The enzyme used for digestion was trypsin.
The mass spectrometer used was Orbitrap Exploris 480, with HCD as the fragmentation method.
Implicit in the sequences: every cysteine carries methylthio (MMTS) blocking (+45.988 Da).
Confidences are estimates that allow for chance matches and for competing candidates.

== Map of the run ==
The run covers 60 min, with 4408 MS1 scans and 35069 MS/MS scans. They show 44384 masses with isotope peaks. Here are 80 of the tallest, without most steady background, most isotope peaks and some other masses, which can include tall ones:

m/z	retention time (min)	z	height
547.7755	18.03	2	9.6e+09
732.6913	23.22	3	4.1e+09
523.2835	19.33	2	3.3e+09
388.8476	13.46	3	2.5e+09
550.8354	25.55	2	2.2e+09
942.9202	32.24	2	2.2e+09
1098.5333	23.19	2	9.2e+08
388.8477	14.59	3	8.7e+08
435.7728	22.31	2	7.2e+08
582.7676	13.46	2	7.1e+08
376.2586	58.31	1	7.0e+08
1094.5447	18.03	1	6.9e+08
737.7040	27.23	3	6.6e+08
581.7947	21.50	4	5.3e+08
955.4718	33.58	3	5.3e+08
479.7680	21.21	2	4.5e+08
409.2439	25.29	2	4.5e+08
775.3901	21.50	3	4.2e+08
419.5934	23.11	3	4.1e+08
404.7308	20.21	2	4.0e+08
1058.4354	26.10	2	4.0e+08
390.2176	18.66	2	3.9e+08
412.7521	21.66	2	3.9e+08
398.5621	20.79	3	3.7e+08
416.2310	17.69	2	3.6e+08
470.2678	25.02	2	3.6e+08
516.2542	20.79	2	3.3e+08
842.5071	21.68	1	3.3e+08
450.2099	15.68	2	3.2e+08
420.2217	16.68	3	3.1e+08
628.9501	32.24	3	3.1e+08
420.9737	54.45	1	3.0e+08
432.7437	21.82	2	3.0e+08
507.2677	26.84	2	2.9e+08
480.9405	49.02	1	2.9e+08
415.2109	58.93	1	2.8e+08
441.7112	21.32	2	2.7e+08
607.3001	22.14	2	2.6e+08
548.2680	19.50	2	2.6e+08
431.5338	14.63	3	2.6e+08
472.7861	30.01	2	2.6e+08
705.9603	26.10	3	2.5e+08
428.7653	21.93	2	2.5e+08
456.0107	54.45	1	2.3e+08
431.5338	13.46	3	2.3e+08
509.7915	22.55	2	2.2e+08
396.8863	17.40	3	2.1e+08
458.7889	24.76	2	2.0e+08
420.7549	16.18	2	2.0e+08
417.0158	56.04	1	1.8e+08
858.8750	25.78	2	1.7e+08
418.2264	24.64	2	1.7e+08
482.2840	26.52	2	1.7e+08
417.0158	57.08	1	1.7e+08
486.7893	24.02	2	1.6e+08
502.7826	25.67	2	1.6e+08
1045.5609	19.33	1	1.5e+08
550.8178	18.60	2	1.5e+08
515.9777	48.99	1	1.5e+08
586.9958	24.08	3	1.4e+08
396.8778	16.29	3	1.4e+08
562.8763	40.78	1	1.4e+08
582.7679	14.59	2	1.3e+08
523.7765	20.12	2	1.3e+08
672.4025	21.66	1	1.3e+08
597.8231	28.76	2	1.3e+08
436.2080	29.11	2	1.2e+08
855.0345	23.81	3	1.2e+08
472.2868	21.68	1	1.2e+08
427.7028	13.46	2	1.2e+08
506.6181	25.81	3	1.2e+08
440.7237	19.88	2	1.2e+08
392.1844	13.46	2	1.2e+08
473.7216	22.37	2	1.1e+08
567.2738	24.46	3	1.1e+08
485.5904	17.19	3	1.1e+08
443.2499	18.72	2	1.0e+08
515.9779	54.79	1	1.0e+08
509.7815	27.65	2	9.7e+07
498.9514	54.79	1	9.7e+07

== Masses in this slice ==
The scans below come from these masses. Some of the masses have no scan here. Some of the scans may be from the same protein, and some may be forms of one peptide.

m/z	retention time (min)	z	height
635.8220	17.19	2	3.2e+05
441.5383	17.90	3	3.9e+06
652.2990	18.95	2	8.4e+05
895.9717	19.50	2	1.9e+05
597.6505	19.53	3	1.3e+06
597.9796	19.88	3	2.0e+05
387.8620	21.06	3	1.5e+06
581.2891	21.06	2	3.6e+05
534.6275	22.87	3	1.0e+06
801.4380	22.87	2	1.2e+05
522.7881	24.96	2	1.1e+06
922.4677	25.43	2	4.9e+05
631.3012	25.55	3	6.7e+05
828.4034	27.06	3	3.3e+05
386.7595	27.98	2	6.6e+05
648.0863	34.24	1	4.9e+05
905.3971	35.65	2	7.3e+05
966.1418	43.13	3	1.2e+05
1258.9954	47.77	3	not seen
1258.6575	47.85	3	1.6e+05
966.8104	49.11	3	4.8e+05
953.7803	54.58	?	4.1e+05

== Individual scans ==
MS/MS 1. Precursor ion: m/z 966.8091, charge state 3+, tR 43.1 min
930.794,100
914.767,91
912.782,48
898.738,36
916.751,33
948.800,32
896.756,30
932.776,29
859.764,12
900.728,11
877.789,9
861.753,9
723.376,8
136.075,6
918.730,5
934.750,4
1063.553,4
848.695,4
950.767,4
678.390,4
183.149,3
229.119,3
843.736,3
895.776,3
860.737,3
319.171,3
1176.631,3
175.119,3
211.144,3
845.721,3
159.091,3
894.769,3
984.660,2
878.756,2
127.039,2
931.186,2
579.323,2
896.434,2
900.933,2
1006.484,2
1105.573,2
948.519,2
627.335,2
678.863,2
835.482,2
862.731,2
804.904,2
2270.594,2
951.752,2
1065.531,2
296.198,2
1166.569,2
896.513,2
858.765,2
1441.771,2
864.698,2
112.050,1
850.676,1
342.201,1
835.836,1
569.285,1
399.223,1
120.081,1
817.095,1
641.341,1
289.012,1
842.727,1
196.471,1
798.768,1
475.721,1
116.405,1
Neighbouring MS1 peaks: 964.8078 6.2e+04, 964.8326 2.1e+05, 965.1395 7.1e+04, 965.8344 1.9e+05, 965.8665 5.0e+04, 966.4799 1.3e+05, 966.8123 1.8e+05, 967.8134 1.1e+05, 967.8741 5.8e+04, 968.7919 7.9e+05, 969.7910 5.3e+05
Interpretation: VELLGDIPIPECMTYLDNGVVFIGSR with an M+2 precursor (85%)
Assigned peaks: imm. Y at 136.075; y10 at 1063.553; y6 at 678.390; b2 at 229.119; y3 at 319.171; b11 at 1176.631; y1 at 175.119; y5 at 579.323; y9 at 948.519; b6 at 627.335; b3 at 342.201; imm. F at 120.081

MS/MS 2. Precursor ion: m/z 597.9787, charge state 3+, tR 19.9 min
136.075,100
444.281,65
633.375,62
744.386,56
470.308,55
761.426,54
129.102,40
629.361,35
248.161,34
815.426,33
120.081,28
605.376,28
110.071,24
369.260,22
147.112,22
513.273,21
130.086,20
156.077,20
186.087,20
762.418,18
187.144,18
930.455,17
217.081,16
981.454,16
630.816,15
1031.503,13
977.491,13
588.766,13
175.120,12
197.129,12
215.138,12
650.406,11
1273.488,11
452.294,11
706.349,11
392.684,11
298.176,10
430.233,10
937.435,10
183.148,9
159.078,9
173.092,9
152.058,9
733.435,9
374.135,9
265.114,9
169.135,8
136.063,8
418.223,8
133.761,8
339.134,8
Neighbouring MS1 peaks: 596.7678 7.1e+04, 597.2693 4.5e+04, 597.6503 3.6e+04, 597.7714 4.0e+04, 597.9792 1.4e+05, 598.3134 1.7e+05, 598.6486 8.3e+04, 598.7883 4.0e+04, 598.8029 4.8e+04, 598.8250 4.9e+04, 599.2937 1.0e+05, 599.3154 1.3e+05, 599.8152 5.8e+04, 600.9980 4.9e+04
Interpretation: RLVTYQTDAN[Deamidated]GQPVTK (99%)
Assigned peaks: imm. Y at 136.075; y4 at 444.281; b5 at 633.375; y7 at 744.386; b4 at 470.308; b6 at 761.426; y1-18 at 129.102; y6 at 629.361; y2 at 248.161; y8 at 815.426; a5 at 605.376; b3 at 369.260; y1 at 147.112; y1-17 at 130.086; int(GQ) at 186.087; y9 at 930.455; int(TD) at 217.081; y10 at 1031.503; b8 at 977.491; int(PV) at 197.129; b4-18 at 452.294; int(PVT) at 298.176; a6 at 733.435; int(PV-28) at 169.135

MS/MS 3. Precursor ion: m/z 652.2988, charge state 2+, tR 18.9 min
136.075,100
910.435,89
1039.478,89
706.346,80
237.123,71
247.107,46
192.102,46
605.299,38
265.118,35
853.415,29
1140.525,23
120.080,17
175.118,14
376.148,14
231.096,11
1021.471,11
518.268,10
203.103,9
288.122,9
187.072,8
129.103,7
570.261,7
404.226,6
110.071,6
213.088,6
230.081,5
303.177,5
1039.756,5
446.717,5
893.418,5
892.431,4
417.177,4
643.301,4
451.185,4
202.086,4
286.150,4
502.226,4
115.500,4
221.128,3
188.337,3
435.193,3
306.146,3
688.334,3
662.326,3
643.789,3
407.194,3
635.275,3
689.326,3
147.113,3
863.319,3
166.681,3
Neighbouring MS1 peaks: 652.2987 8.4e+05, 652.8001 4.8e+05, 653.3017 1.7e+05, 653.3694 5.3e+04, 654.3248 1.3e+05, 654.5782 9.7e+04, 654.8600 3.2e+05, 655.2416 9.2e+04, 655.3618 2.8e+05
Interpretation: YTEGFTSNTQR (99%)
Assigned peaks: imm. Y at 136.075; y8 at 910.435; y9 at 1039.478; y6 at 706.346; a2 at 237.123; b2-18 at 247.107; y5 at 605.299; b2 at 265.118; y7 at 853.415; y10 at 1140.525; imm. F at 120.080; y1 at 175.118; b3-18 at 376.148; int(TE) at 231.096; y9-18 at 1021.471; y4 at 518.268; int(TE-28) at 203.103; int(EG) at 187.072; y3 at 404.226; int(TE-18) at 213.088; y2 at 303.177; y8-18(2+) at 446.717; y8-17 at 893.418; y8-18 at 892.431; b4 at 451.185; y2-17 at 286.150; int(GFT) at 306.146; y6-18 at 688.334; precursor-17(2+) at 643.789; y6-17 at 689.326

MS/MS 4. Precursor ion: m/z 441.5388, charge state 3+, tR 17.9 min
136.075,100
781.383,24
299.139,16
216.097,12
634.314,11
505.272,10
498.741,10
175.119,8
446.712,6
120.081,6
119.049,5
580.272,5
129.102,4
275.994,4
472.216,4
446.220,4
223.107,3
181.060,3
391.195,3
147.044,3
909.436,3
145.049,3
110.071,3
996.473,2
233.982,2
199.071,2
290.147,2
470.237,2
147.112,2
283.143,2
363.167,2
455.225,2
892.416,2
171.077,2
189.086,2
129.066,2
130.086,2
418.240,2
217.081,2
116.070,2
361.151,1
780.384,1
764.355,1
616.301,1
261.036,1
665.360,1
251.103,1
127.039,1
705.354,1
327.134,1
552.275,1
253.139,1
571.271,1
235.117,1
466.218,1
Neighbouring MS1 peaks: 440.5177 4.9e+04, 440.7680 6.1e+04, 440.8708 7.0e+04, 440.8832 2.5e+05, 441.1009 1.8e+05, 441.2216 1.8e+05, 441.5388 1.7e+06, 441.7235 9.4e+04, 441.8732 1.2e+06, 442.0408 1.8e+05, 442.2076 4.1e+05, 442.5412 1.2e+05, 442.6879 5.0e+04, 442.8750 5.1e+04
Interpretation: YYSQFESKDR (99%)
Assigned peaks: imm. Y at 136.075; y6 at 781.383; a2 at 299.139; int(SQ) at 216.097; y5 at 634.314; y4 at 505.272; y8(2+) at 498.741; y1 at 175.119; y7-17(2+) at 446.712; imm. F at 120.081; y9(2+) at 580.272; y7-18(2+) at 446.220; int(YS-28) at 223.107; y6(2+) at 391.195; y7 at 909.436; y8 at 996.473; int(ES-18) at 199.071; y2 at 290.147; int(SQF) at 363.167; y7(2+) at 455.225; y7-17 at 892.416; int(ES-28) at 189.086; y3 at 418.240; int(ES) at 217.081; y6-17 at 764.355; y5-18 at 616.301; int(YS) at 251.103; b2 at 327.134; y4(2+) at 253.139; y9-18(2+) at 571.271

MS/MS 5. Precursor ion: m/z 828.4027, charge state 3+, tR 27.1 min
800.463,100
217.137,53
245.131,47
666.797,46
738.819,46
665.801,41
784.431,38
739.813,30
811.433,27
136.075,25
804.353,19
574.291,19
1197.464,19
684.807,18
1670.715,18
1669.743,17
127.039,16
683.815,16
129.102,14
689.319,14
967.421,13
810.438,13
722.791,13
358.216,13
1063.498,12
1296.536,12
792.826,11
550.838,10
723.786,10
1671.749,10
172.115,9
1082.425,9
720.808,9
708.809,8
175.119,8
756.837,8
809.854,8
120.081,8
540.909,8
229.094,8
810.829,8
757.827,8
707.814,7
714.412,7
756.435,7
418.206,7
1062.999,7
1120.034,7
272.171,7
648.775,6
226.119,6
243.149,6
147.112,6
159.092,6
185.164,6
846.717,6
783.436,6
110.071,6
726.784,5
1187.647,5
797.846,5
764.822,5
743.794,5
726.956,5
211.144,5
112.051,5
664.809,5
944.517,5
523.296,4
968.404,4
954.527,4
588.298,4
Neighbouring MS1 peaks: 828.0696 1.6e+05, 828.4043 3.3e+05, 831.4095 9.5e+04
Interpretation: MLIVNNKPLYVDDYDDGVQDR with an M+1 precursor (90%); alternatively MLIVN[Deamidated]NKPLYVDDYDDGVQDR (5%)
The 1 Da shift has two readings: isotope or deamidation.
Assigned peaks for the first candidate: a2 at 217.137; b2 at 245.131; imm. Y at 136.075; y7 at 804.353; y5 at 574.291; y10 at 1197.464; y14 at 1669.743; y6 at 689.319; y8 at 967.421; b3 at 358.216; y18(2+)+i at 1063.498; y11 at 1296.536; y9 at 1082.425; y1 at 175.119; y3 at 418.206; y18(2+) at 1062.999; y11(2+) at 648.775

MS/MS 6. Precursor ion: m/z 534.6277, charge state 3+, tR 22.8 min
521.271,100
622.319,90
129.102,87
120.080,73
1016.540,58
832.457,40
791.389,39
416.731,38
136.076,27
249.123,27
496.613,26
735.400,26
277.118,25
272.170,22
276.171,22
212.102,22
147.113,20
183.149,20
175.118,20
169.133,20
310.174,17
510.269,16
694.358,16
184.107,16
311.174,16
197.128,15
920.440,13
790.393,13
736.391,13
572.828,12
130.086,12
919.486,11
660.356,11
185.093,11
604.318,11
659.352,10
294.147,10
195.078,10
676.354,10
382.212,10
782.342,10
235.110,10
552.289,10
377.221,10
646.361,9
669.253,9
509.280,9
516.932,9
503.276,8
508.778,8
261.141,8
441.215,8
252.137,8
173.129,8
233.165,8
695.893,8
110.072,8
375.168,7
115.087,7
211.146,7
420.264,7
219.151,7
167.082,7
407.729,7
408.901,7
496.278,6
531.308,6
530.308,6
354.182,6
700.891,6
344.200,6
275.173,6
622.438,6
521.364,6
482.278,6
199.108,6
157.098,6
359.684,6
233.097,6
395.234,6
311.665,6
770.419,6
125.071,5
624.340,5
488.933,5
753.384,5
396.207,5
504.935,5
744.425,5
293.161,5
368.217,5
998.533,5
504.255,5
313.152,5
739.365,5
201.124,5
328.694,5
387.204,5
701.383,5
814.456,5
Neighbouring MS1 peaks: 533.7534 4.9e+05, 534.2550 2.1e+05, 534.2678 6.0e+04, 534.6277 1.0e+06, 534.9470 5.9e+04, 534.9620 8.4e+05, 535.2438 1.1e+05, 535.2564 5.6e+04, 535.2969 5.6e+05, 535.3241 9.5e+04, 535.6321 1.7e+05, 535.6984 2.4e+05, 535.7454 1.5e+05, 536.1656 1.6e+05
Interpretation: NPVFKPSPITPNYK (99%)
Assigned peaks: y4 at 521.271; y5 at 622.319; y1-18 at 129.102; imm. F at 120.080; y9 at 1016.540; y7 at 832.457; y7(2+) at 416.731; imm. Y at 136.076; y13(3+) at 496.613; y6 at 735.400; int(FK) at 276.171; b2 at 212.102; y1 at 147.113; int(PI-28) at 183.149; int(PV-28) at 169.133; y2 at 310.174; a2 at 184.107; b3 at 311.174; int(PV) at 197.128; y10(2+) at 572.828; y1-17 at 130.086; y8 at 919.486; int(PS) at 185.093; y5-18 at 604.318; b3-17 at 294.147; b2-17 at 195.078; y11(2+) at 646.361; y9(2+)+i at 509.280; y9(2+) at 508.778; y4(2+) at 261.141; b4-17 at 441.215; y12(2+) at 695.893; int(PNY) at 375.168; int(PI) at 211.146; int(PS-18) at 167.082; y7-18(2+) at 407.729; int(PSPIT) at 496.278; b9-17(2+) at 482.278; int(TP) at 199.108; int(PS-28) at 157.098; y5(2+) at 311.665; b7 at 770.419; b7-17 at 753.384; y13(2+) at 744.425; b3-18 at 293.161; y9-18 at 998.533; int(TPN) at 313.152; y7-18 at 814.456

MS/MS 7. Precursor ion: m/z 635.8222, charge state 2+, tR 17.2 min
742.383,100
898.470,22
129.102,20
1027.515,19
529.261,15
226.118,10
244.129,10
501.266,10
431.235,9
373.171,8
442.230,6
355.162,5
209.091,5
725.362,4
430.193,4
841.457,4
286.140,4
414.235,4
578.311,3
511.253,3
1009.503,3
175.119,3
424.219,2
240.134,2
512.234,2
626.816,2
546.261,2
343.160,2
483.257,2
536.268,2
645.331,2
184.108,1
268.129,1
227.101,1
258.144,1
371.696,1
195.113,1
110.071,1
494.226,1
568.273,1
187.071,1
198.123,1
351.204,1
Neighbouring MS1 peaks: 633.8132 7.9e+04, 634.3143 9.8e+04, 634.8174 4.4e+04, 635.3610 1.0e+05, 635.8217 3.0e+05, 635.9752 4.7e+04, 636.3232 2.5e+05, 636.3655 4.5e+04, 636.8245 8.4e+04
Interpretation: DKEGVPVDQQR (99%)
Assigned peaks: y6 at 742.383; y8 at 898.470; y9 at 1027.515; b5 at 529.261; b2-18 at 226.118; b2 at 244.129; a5 at 501.266; y3 at 431.235; b3 at 373.171; b3-18 at 355.162; y6-17 at 725.362; b4 at 430.193; y7 at 841.457; int(EGV) at 286.140; int(KEGV) at 414.235; y10(2+) at 578.311; b5-18 at 511.253; y9-18 at 1009.503; y1 at 175.119; int(KE-18) at 240.134; b5-17 at 512.234; precursor-18(2+) at 626.816; y4 at 546.261; int(VDQ) at 343.160; y5 at 645.331; int(EGV-18) at 268.129; b2-17 at 227.101; int(KE) at 258.144; y6(2+) at 371.696; int(PVDQQ) at 568.273; int(EG) at 187.071

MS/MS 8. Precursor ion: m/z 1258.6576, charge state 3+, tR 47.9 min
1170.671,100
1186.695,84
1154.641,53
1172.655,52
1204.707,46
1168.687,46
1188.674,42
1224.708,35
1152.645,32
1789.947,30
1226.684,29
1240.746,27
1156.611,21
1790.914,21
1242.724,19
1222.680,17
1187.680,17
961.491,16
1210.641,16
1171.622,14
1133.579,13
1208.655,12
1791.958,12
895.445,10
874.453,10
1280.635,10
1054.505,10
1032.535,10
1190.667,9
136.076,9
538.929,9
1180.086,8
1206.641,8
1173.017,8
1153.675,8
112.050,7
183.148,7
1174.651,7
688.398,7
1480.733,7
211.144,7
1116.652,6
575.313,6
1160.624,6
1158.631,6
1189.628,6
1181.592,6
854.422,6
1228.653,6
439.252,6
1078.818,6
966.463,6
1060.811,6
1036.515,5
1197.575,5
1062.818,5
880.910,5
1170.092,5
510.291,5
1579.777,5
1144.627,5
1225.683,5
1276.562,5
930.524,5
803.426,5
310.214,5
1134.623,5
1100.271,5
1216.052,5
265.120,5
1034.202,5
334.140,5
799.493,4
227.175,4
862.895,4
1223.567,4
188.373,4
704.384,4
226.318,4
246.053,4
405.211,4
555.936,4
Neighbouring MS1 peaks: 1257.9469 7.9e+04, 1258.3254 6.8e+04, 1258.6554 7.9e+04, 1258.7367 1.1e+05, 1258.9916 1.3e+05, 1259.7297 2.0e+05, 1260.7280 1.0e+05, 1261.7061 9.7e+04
Interpretation: IIYTFTDEAPALATYSLLPIVEAFTASADIAVETR with an M+1 precursor (90%)
Assigned peaks: y17 at 1789.947; y9 at 961.491; y23-18(2+) at 1210.641; y11 at 1133.579; y8 at 874.453; y12 at 1280.635; b9 at 1054.505; y10 at 1032.535; imm. Y at 136.076; y6 at 688.398; y14 at 1480.733; y5 at 575.313; b7 at 854.422; b9-18 at 1036.515; y15 at 1579.777; y7 at 803.426; b2 at 227.175; y3 at 405.211

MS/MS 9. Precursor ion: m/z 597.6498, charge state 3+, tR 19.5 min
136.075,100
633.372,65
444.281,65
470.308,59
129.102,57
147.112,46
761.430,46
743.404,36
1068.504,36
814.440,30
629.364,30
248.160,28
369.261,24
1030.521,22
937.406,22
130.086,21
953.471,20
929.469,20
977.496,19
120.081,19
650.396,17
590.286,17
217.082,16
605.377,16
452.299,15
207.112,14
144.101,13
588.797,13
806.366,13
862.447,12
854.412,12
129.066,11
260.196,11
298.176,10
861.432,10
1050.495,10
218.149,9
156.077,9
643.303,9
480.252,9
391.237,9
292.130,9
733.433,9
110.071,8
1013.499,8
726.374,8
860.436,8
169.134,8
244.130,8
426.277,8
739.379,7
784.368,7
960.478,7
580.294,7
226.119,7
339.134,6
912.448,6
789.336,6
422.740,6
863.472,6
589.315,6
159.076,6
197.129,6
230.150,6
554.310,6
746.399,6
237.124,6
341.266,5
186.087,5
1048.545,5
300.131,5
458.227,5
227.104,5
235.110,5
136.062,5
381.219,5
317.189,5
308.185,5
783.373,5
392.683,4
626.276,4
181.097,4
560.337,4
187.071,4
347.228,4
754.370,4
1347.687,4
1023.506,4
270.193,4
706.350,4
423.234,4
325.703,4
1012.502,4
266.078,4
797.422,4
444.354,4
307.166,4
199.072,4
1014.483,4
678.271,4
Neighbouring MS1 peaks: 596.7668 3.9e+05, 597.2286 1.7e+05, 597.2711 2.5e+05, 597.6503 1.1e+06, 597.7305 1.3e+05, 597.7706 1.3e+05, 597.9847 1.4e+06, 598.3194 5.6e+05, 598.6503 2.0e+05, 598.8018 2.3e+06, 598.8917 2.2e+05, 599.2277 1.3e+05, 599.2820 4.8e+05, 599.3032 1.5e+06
Compared with scan 2, the neutral mass is about 0.99 Da lighter. Recurring here: that scan's b4, b5, b6, b8, y1, y2, y4 and y6. Moved by the same mass: that scan's y7 to 743.404, y8 to 814.440, y9 to 929.469, y10 to 1030.521.
Interpretation: RLVTYQTDANGQPVTK (99%)
Assigned peaks: imm. Y at 136.075; b5 at 633.372; y4 at 444.281; b4 at 470.308; y1-18 at 129.102; y1 at 147.112; b6 at 761.430; y7 at 743.404; y8 at 814.440; y6 at 629.364; y2 at 248.160; b3 at 369.261; y10 at 1030.521; y1-17 at 130.086; y9 at 929.469; b8 at 977.496; int(TD) at 217.082; a5 at 605.377; b4-18 at 452.299; int(PVT) at 298.176; b8-18(2+) at 480.252; int(YQ) at 292.130; a6 at 733.433; y7-17 at 726.374; int(PV-28) at 169.134; b8-17 at 960.478; int(QP) at 226.119; y9-17 at 912.448; b7-18(2+) at 422.740; int(DA-28) at 159.076; int(PV) at 197.129; y2-18 at 230.150; a3 at 341.266; int(AN) at 186.087; b9 at 1048.545; int(NGQ) at 300.131; b6(2+) at 381.219; b5(2+) at 317.189; b5-18(2+) at 308.185; int(DA) at 187.071; y3 at 347.228; b2 at 270.193; y10-18 at 1012.502; y8-17 at 797.422; int(TD-18) at 199.072

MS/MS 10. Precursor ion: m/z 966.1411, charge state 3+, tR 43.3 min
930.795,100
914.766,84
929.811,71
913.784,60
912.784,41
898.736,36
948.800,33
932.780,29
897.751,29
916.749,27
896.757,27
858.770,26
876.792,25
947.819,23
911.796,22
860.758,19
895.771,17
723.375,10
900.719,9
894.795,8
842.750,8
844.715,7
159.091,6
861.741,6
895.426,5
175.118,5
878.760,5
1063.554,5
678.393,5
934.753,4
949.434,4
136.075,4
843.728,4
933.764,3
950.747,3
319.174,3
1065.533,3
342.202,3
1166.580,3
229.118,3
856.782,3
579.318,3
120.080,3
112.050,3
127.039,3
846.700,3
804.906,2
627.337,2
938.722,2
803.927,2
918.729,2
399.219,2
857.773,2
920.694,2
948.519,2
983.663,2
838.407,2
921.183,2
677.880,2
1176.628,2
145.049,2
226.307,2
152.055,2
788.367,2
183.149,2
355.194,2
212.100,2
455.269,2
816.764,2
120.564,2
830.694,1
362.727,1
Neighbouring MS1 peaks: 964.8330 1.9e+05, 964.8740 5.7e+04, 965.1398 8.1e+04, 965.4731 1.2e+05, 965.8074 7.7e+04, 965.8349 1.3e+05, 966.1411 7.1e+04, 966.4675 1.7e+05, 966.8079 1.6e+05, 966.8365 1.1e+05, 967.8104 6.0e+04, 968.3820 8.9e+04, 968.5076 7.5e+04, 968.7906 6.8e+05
Interpretation: VELLGDIPIPECMTYLDNGVVFIGSR (50%)
Assigned peaks: y1 at 175.118; y10 at 1063.554; y6 at 678.393; imm. Y at 136.075; y3 at 319.174; b3 at 342.202; b2 at 229.118; y5 at 579.318; imm. F at 120.080; b6 at 627.337; y9 at 948.519; b11 at 1176.628

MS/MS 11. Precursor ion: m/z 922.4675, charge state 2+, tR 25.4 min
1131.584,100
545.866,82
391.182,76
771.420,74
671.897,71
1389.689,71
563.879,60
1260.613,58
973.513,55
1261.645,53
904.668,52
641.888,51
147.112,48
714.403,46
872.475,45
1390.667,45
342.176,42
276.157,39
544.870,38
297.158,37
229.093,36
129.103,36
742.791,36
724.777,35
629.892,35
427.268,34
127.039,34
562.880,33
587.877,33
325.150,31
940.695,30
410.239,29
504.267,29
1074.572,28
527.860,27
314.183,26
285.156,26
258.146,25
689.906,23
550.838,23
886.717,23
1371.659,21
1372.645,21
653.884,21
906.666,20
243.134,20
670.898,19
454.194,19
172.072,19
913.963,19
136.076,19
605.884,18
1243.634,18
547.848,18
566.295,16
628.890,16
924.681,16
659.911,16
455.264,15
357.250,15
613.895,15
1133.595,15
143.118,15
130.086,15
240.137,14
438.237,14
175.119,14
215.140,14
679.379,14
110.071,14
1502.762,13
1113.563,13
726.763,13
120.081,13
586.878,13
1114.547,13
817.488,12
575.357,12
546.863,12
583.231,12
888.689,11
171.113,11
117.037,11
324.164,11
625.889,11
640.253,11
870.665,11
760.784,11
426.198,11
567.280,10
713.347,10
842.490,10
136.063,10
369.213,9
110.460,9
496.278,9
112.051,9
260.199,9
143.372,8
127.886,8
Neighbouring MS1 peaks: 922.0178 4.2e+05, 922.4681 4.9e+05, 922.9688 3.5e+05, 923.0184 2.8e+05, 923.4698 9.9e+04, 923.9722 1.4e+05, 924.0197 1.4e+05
Interpretation: IGNGLEEGTTTGPLIDEK (99%)
Assigned peaks: y11 at 1131.584; y3 at 391.182; y7 at 771.420; y13 at 1389.689; y12 at 1260.613; y9 at 973.513; y1 at 147.112; y6 at 714.403; y8 at 872.475; b4 at 342.176; y2 at 276.157; int(GNG) at 229.093; y1-18 at 129.103; a5 at 427.268; b4-17 at 325.150; y4 at 504.267; y10 at 1074.572; a4 at 314.183; b3 at 285.156; y2-18 at 258.146; y13-18 at 1371.659; y13-17 at 1372.645; precursor-17(2+) at 913.963; y11(2+) at 566.295; b5 at 455.264; a2 at 143.118; y1-17 at 130.086; b5-17 at 438.237; y14 at 1502.762; y11-18 at 1113.563; y11-17 at 1114.547; b2 at 171.113; b4-18 at 324.164; b6-17 at 567.280; b7 at 713.347; int(TGPL) at 369.213

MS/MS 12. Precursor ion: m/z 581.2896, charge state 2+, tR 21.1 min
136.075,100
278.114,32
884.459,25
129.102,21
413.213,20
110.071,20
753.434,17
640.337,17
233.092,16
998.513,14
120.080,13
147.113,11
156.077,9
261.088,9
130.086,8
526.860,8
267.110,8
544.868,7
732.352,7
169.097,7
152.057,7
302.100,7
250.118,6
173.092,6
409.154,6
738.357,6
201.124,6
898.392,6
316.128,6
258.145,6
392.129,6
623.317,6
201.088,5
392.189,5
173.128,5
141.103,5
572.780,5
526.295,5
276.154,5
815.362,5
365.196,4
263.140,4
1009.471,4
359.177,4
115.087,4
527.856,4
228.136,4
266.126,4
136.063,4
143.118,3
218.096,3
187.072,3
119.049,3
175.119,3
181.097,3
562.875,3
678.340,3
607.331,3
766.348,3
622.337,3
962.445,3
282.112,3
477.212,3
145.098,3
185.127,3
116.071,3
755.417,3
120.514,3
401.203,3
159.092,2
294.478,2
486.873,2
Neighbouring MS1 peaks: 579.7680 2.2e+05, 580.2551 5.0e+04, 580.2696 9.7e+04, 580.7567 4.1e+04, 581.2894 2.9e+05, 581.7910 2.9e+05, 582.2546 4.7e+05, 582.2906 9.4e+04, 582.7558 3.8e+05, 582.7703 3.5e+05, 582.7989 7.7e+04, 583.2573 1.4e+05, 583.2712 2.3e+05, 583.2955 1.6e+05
Interpretation: YNMLNIHEK (99%)
Assigned peaks: imm. Y at 136.075; b2 at 278.114; y7 at 884.459; y1-18 at 129.102; y3 at 413.213; imm. H at 110.071; y6 at 753.434; y5 at 640.337; y8 at 998.513; y1 at 147.113; b2-17 at 261.088; y1-17 at 130.086; int(HE) at 267.110; b6-17 at 732.352; a2 at 250.118; b3 at 409.154; y2-18 at 258.145; b3-17 at 392.129; y5-17 at 623.317; precursor-17(2+) at 572.780; y4 at 526.295; y2 at 276.154; int(NIH) at 365.196; int(LN) at 228.136; y5-18 at 622.337

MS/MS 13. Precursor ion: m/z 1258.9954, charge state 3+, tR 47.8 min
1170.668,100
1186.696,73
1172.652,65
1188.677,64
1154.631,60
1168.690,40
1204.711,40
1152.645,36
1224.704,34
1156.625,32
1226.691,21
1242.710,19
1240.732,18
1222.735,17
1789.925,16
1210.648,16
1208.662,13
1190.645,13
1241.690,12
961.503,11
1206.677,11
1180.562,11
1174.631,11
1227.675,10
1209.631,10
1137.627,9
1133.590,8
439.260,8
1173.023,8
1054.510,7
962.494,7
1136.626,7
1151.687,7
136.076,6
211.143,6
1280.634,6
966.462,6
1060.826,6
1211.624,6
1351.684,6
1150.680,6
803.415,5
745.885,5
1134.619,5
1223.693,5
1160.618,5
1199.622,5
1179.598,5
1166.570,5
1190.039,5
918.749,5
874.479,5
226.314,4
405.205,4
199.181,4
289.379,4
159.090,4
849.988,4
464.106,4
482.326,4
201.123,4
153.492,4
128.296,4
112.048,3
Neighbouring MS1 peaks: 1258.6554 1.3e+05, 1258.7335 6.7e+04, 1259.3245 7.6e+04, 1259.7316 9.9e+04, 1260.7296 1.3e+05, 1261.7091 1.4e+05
Interpretation: IIYTFTDEAPALATYSLLPIVEAFTASADIAVETR with an M+2 precursor (45%)
Assigned peaks: y17 at 1789.925; y23-18(2+) at 1210.648; y9 at 961.503; y11 at 1133.590; b9 at 1054.510; imm. Y at 136.076; y12 at 1280.634; y13 at 1351.684; y7 at 803.415; y8 at 874.479; y3 at 405.205; a2 at 199.181

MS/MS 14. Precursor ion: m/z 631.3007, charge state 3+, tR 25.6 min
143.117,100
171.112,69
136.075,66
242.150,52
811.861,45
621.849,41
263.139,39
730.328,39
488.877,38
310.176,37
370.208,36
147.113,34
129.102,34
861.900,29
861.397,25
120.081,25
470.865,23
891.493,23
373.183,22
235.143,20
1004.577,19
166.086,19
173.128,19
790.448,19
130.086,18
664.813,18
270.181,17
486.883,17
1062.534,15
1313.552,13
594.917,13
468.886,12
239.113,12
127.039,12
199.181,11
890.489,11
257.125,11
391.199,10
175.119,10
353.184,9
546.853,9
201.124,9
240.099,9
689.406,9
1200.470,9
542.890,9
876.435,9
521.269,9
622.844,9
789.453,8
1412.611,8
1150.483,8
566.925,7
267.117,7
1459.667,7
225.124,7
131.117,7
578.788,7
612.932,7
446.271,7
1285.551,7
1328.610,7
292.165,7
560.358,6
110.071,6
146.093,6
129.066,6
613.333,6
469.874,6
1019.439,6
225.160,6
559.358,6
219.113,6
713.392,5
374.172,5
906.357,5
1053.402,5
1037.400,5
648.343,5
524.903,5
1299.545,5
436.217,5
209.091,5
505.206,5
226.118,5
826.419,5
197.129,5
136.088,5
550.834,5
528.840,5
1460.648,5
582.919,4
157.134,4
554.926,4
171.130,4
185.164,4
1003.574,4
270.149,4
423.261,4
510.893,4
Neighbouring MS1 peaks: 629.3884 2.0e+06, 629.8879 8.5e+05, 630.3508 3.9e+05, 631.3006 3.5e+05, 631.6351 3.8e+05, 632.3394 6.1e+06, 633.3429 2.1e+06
Interpretation: AVVYMGDDERGEFIYK (99%)
Assigned peaks: a2 at 143.117; b2 at 171.112; imm. Y at 136.075; y13(2+) at 811.861; y12(2+) at 730.328; y2 at 310.176; y1 at 147.113; y1-18 at 129.102; y14(2+)+i at 861.900; y14(2+) at 861.397; imm. F at 120.081; y1-17 at 130.086; y11(2+) at 664.813; b3 at 270.181; y8(2+) at 521.269; y12 at 1459.667; y9(2+) at 578.788; y11 at 1328.610; y2-18 at 292.165; y3 at 423.261

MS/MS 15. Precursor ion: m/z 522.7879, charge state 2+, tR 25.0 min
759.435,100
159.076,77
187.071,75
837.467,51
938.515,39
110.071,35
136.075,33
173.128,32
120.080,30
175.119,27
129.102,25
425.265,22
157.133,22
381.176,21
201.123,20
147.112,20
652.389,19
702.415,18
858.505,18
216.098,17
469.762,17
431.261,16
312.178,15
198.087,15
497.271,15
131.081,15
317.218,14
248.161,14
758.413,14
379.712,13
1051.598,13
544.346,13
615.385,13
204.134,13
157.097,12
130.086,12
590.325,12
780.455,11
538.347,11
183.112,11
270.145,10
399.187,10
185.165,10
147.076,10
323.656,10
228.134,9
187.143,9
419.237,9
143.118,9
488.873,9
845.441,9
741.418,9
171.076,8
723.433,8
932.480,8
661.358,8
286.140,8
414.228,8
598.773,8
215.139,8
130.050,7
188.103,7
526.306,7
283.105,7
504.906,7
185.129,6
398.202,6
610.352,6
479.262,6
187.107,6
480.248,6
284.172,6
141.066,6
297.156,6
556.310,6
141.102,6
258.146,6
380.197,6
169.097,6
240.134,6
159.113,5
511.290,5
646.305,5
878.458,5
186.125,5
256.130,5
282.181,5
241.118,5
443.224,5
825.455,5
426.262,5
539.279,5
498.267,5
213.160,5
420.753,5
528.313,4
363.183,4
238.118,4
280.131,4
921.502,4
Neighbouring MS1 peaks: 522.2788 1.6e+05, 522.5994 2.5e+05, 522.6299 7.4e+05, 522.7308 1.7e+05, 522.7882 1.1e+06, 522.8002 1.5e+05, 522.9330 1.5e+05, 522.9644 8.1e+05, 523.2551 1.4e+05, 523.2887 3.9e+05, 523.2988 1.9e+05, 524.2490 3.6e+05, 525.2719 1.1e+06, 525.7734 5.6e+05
Interpretation: DAVGSALNLGK (99%)
Assigned peaks: y8 at 759.435; a2 at 159.076; b2 at 187.071; y1-18 at 129.102; y1 at 147.112; y7 at 702.415; y9 at 858.505; int(GSA) at 216.098; y4 at 431.261; int(GSA-18) at 198.087; y3 at 317.218; y5 at 544.346; y6 at 615.385; y2 at 204.134; y1-17 at 130.086; int(AVG) at 228.134; y8-18 at 741.418; b3 at 286.140; y2-17 at 187.107; a3 at 258.146; y2-18 at 186.125; y9-18(2+) at 420.753

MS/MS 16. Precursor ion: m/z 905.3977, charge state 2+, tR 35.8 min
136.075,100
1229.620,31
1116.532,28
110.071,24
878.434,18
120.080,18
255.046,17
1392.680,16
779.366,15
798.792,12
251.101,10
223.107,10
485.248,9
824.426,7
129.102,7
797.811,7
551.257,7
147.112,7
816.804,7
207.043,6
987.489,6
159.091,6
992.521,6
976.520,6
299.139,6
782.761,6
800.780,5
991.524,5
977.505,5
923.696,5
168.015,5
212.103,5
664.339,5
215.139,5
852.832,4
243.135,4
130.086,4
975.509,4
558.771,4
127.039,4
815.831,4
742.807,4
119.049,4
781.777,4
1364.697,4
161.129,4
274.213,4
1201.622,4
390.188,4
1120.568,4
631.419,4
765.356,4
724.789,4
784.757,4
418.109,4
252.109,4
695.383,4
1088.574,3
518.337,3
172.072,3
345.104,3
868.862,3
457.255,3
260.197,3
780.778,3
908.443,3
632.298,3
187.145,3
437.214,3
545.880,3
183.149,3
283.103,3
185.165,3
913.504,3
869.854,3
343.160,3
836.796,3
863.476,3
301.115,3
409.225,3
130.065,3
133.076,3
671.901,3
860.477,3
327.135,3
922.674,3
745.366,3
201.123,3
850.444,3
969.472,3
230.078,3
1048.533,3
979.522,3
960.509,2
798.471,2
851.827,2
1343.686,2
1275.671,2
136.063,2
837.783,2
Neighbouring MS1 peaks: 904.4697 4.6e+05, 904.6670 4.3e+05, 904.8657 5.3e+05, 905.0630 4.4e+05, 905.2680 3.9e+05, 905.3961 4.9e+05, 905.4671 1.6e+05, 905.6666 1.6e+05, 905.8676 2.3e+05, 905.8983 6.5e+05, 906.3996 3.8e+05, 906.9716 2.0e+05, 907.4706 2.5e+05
Interpretation: TFVHPLEYELYYSC (99%)
Assigned peaks: imm. Y at 136.075; b10 at 1229.620; b9 at 1116.532; imm. H at 110.071; imm. F at 120.080; y2 at 255.046; b11 at 1392.680; int(YS) at 251.101; int(YS-28) at 223.107; b4 at 485.248; b7 at 824.426; b8 at 987.489; int(YY-28) at 299.139; y1 at 168.015; int(LE-28) at 215.139; int(LE) at 243.135; b9(2+) at 558.771; a10 at 1201.622; y3 at 418.109; b6 at 695.383; a4 at 457.255; int(YY) at 327.135; b8-18 at 969.472

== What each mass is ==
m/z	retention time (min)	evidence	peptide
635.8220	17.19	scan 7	DKEGVPVDQQR
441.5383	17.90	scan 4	YYSQFESKDR
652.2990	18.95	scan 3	YTEGFTSNTQR
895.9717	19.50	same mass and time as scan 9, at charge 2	RLVTYQTDANGQPVTK
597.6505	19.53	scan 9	RLVTYQTDANGQPVTK
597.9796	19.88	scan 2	RLVTYQTDAN[Deamidated]GQPVTK
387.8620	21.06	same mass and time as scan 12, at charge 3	YNMLNIHEK
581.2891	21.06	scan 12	YNMLNIHEK
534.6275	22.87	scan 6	NPVFKPSPITPNYK
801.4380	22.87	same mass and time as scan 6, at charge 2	NPVFKPSPITPNYK
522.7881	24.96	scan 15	DAVGSALNLGK
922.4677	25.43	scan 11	IGNGLEEGTTTGPLIDEK
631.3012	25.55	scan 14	AVVYMGDDERGEFIYK
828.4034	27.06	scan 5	MLIVNNKPLYVDDYDDGVQDR with an M+1 precursor
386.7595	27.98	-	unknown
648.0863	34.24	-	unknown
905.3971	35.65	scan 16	TFVHPLEYELYYSC
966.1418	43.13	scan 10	VELLGDIPIPECMTYLDNGVVFIGSR (uncertain)
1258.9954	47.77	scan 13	IIYTFTDEAPALATYSLLPIVEAFTASADIAVETR with an M+2 precursor (only a guess)
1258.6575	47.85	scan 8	IIYTFTDEAPALATYSLLPIVEAFTASADIAVETR with an M+1 precursor
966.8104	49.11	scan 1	VELLGDIPIPECMTYLDNGVVFIGSR with an M+2 precursor
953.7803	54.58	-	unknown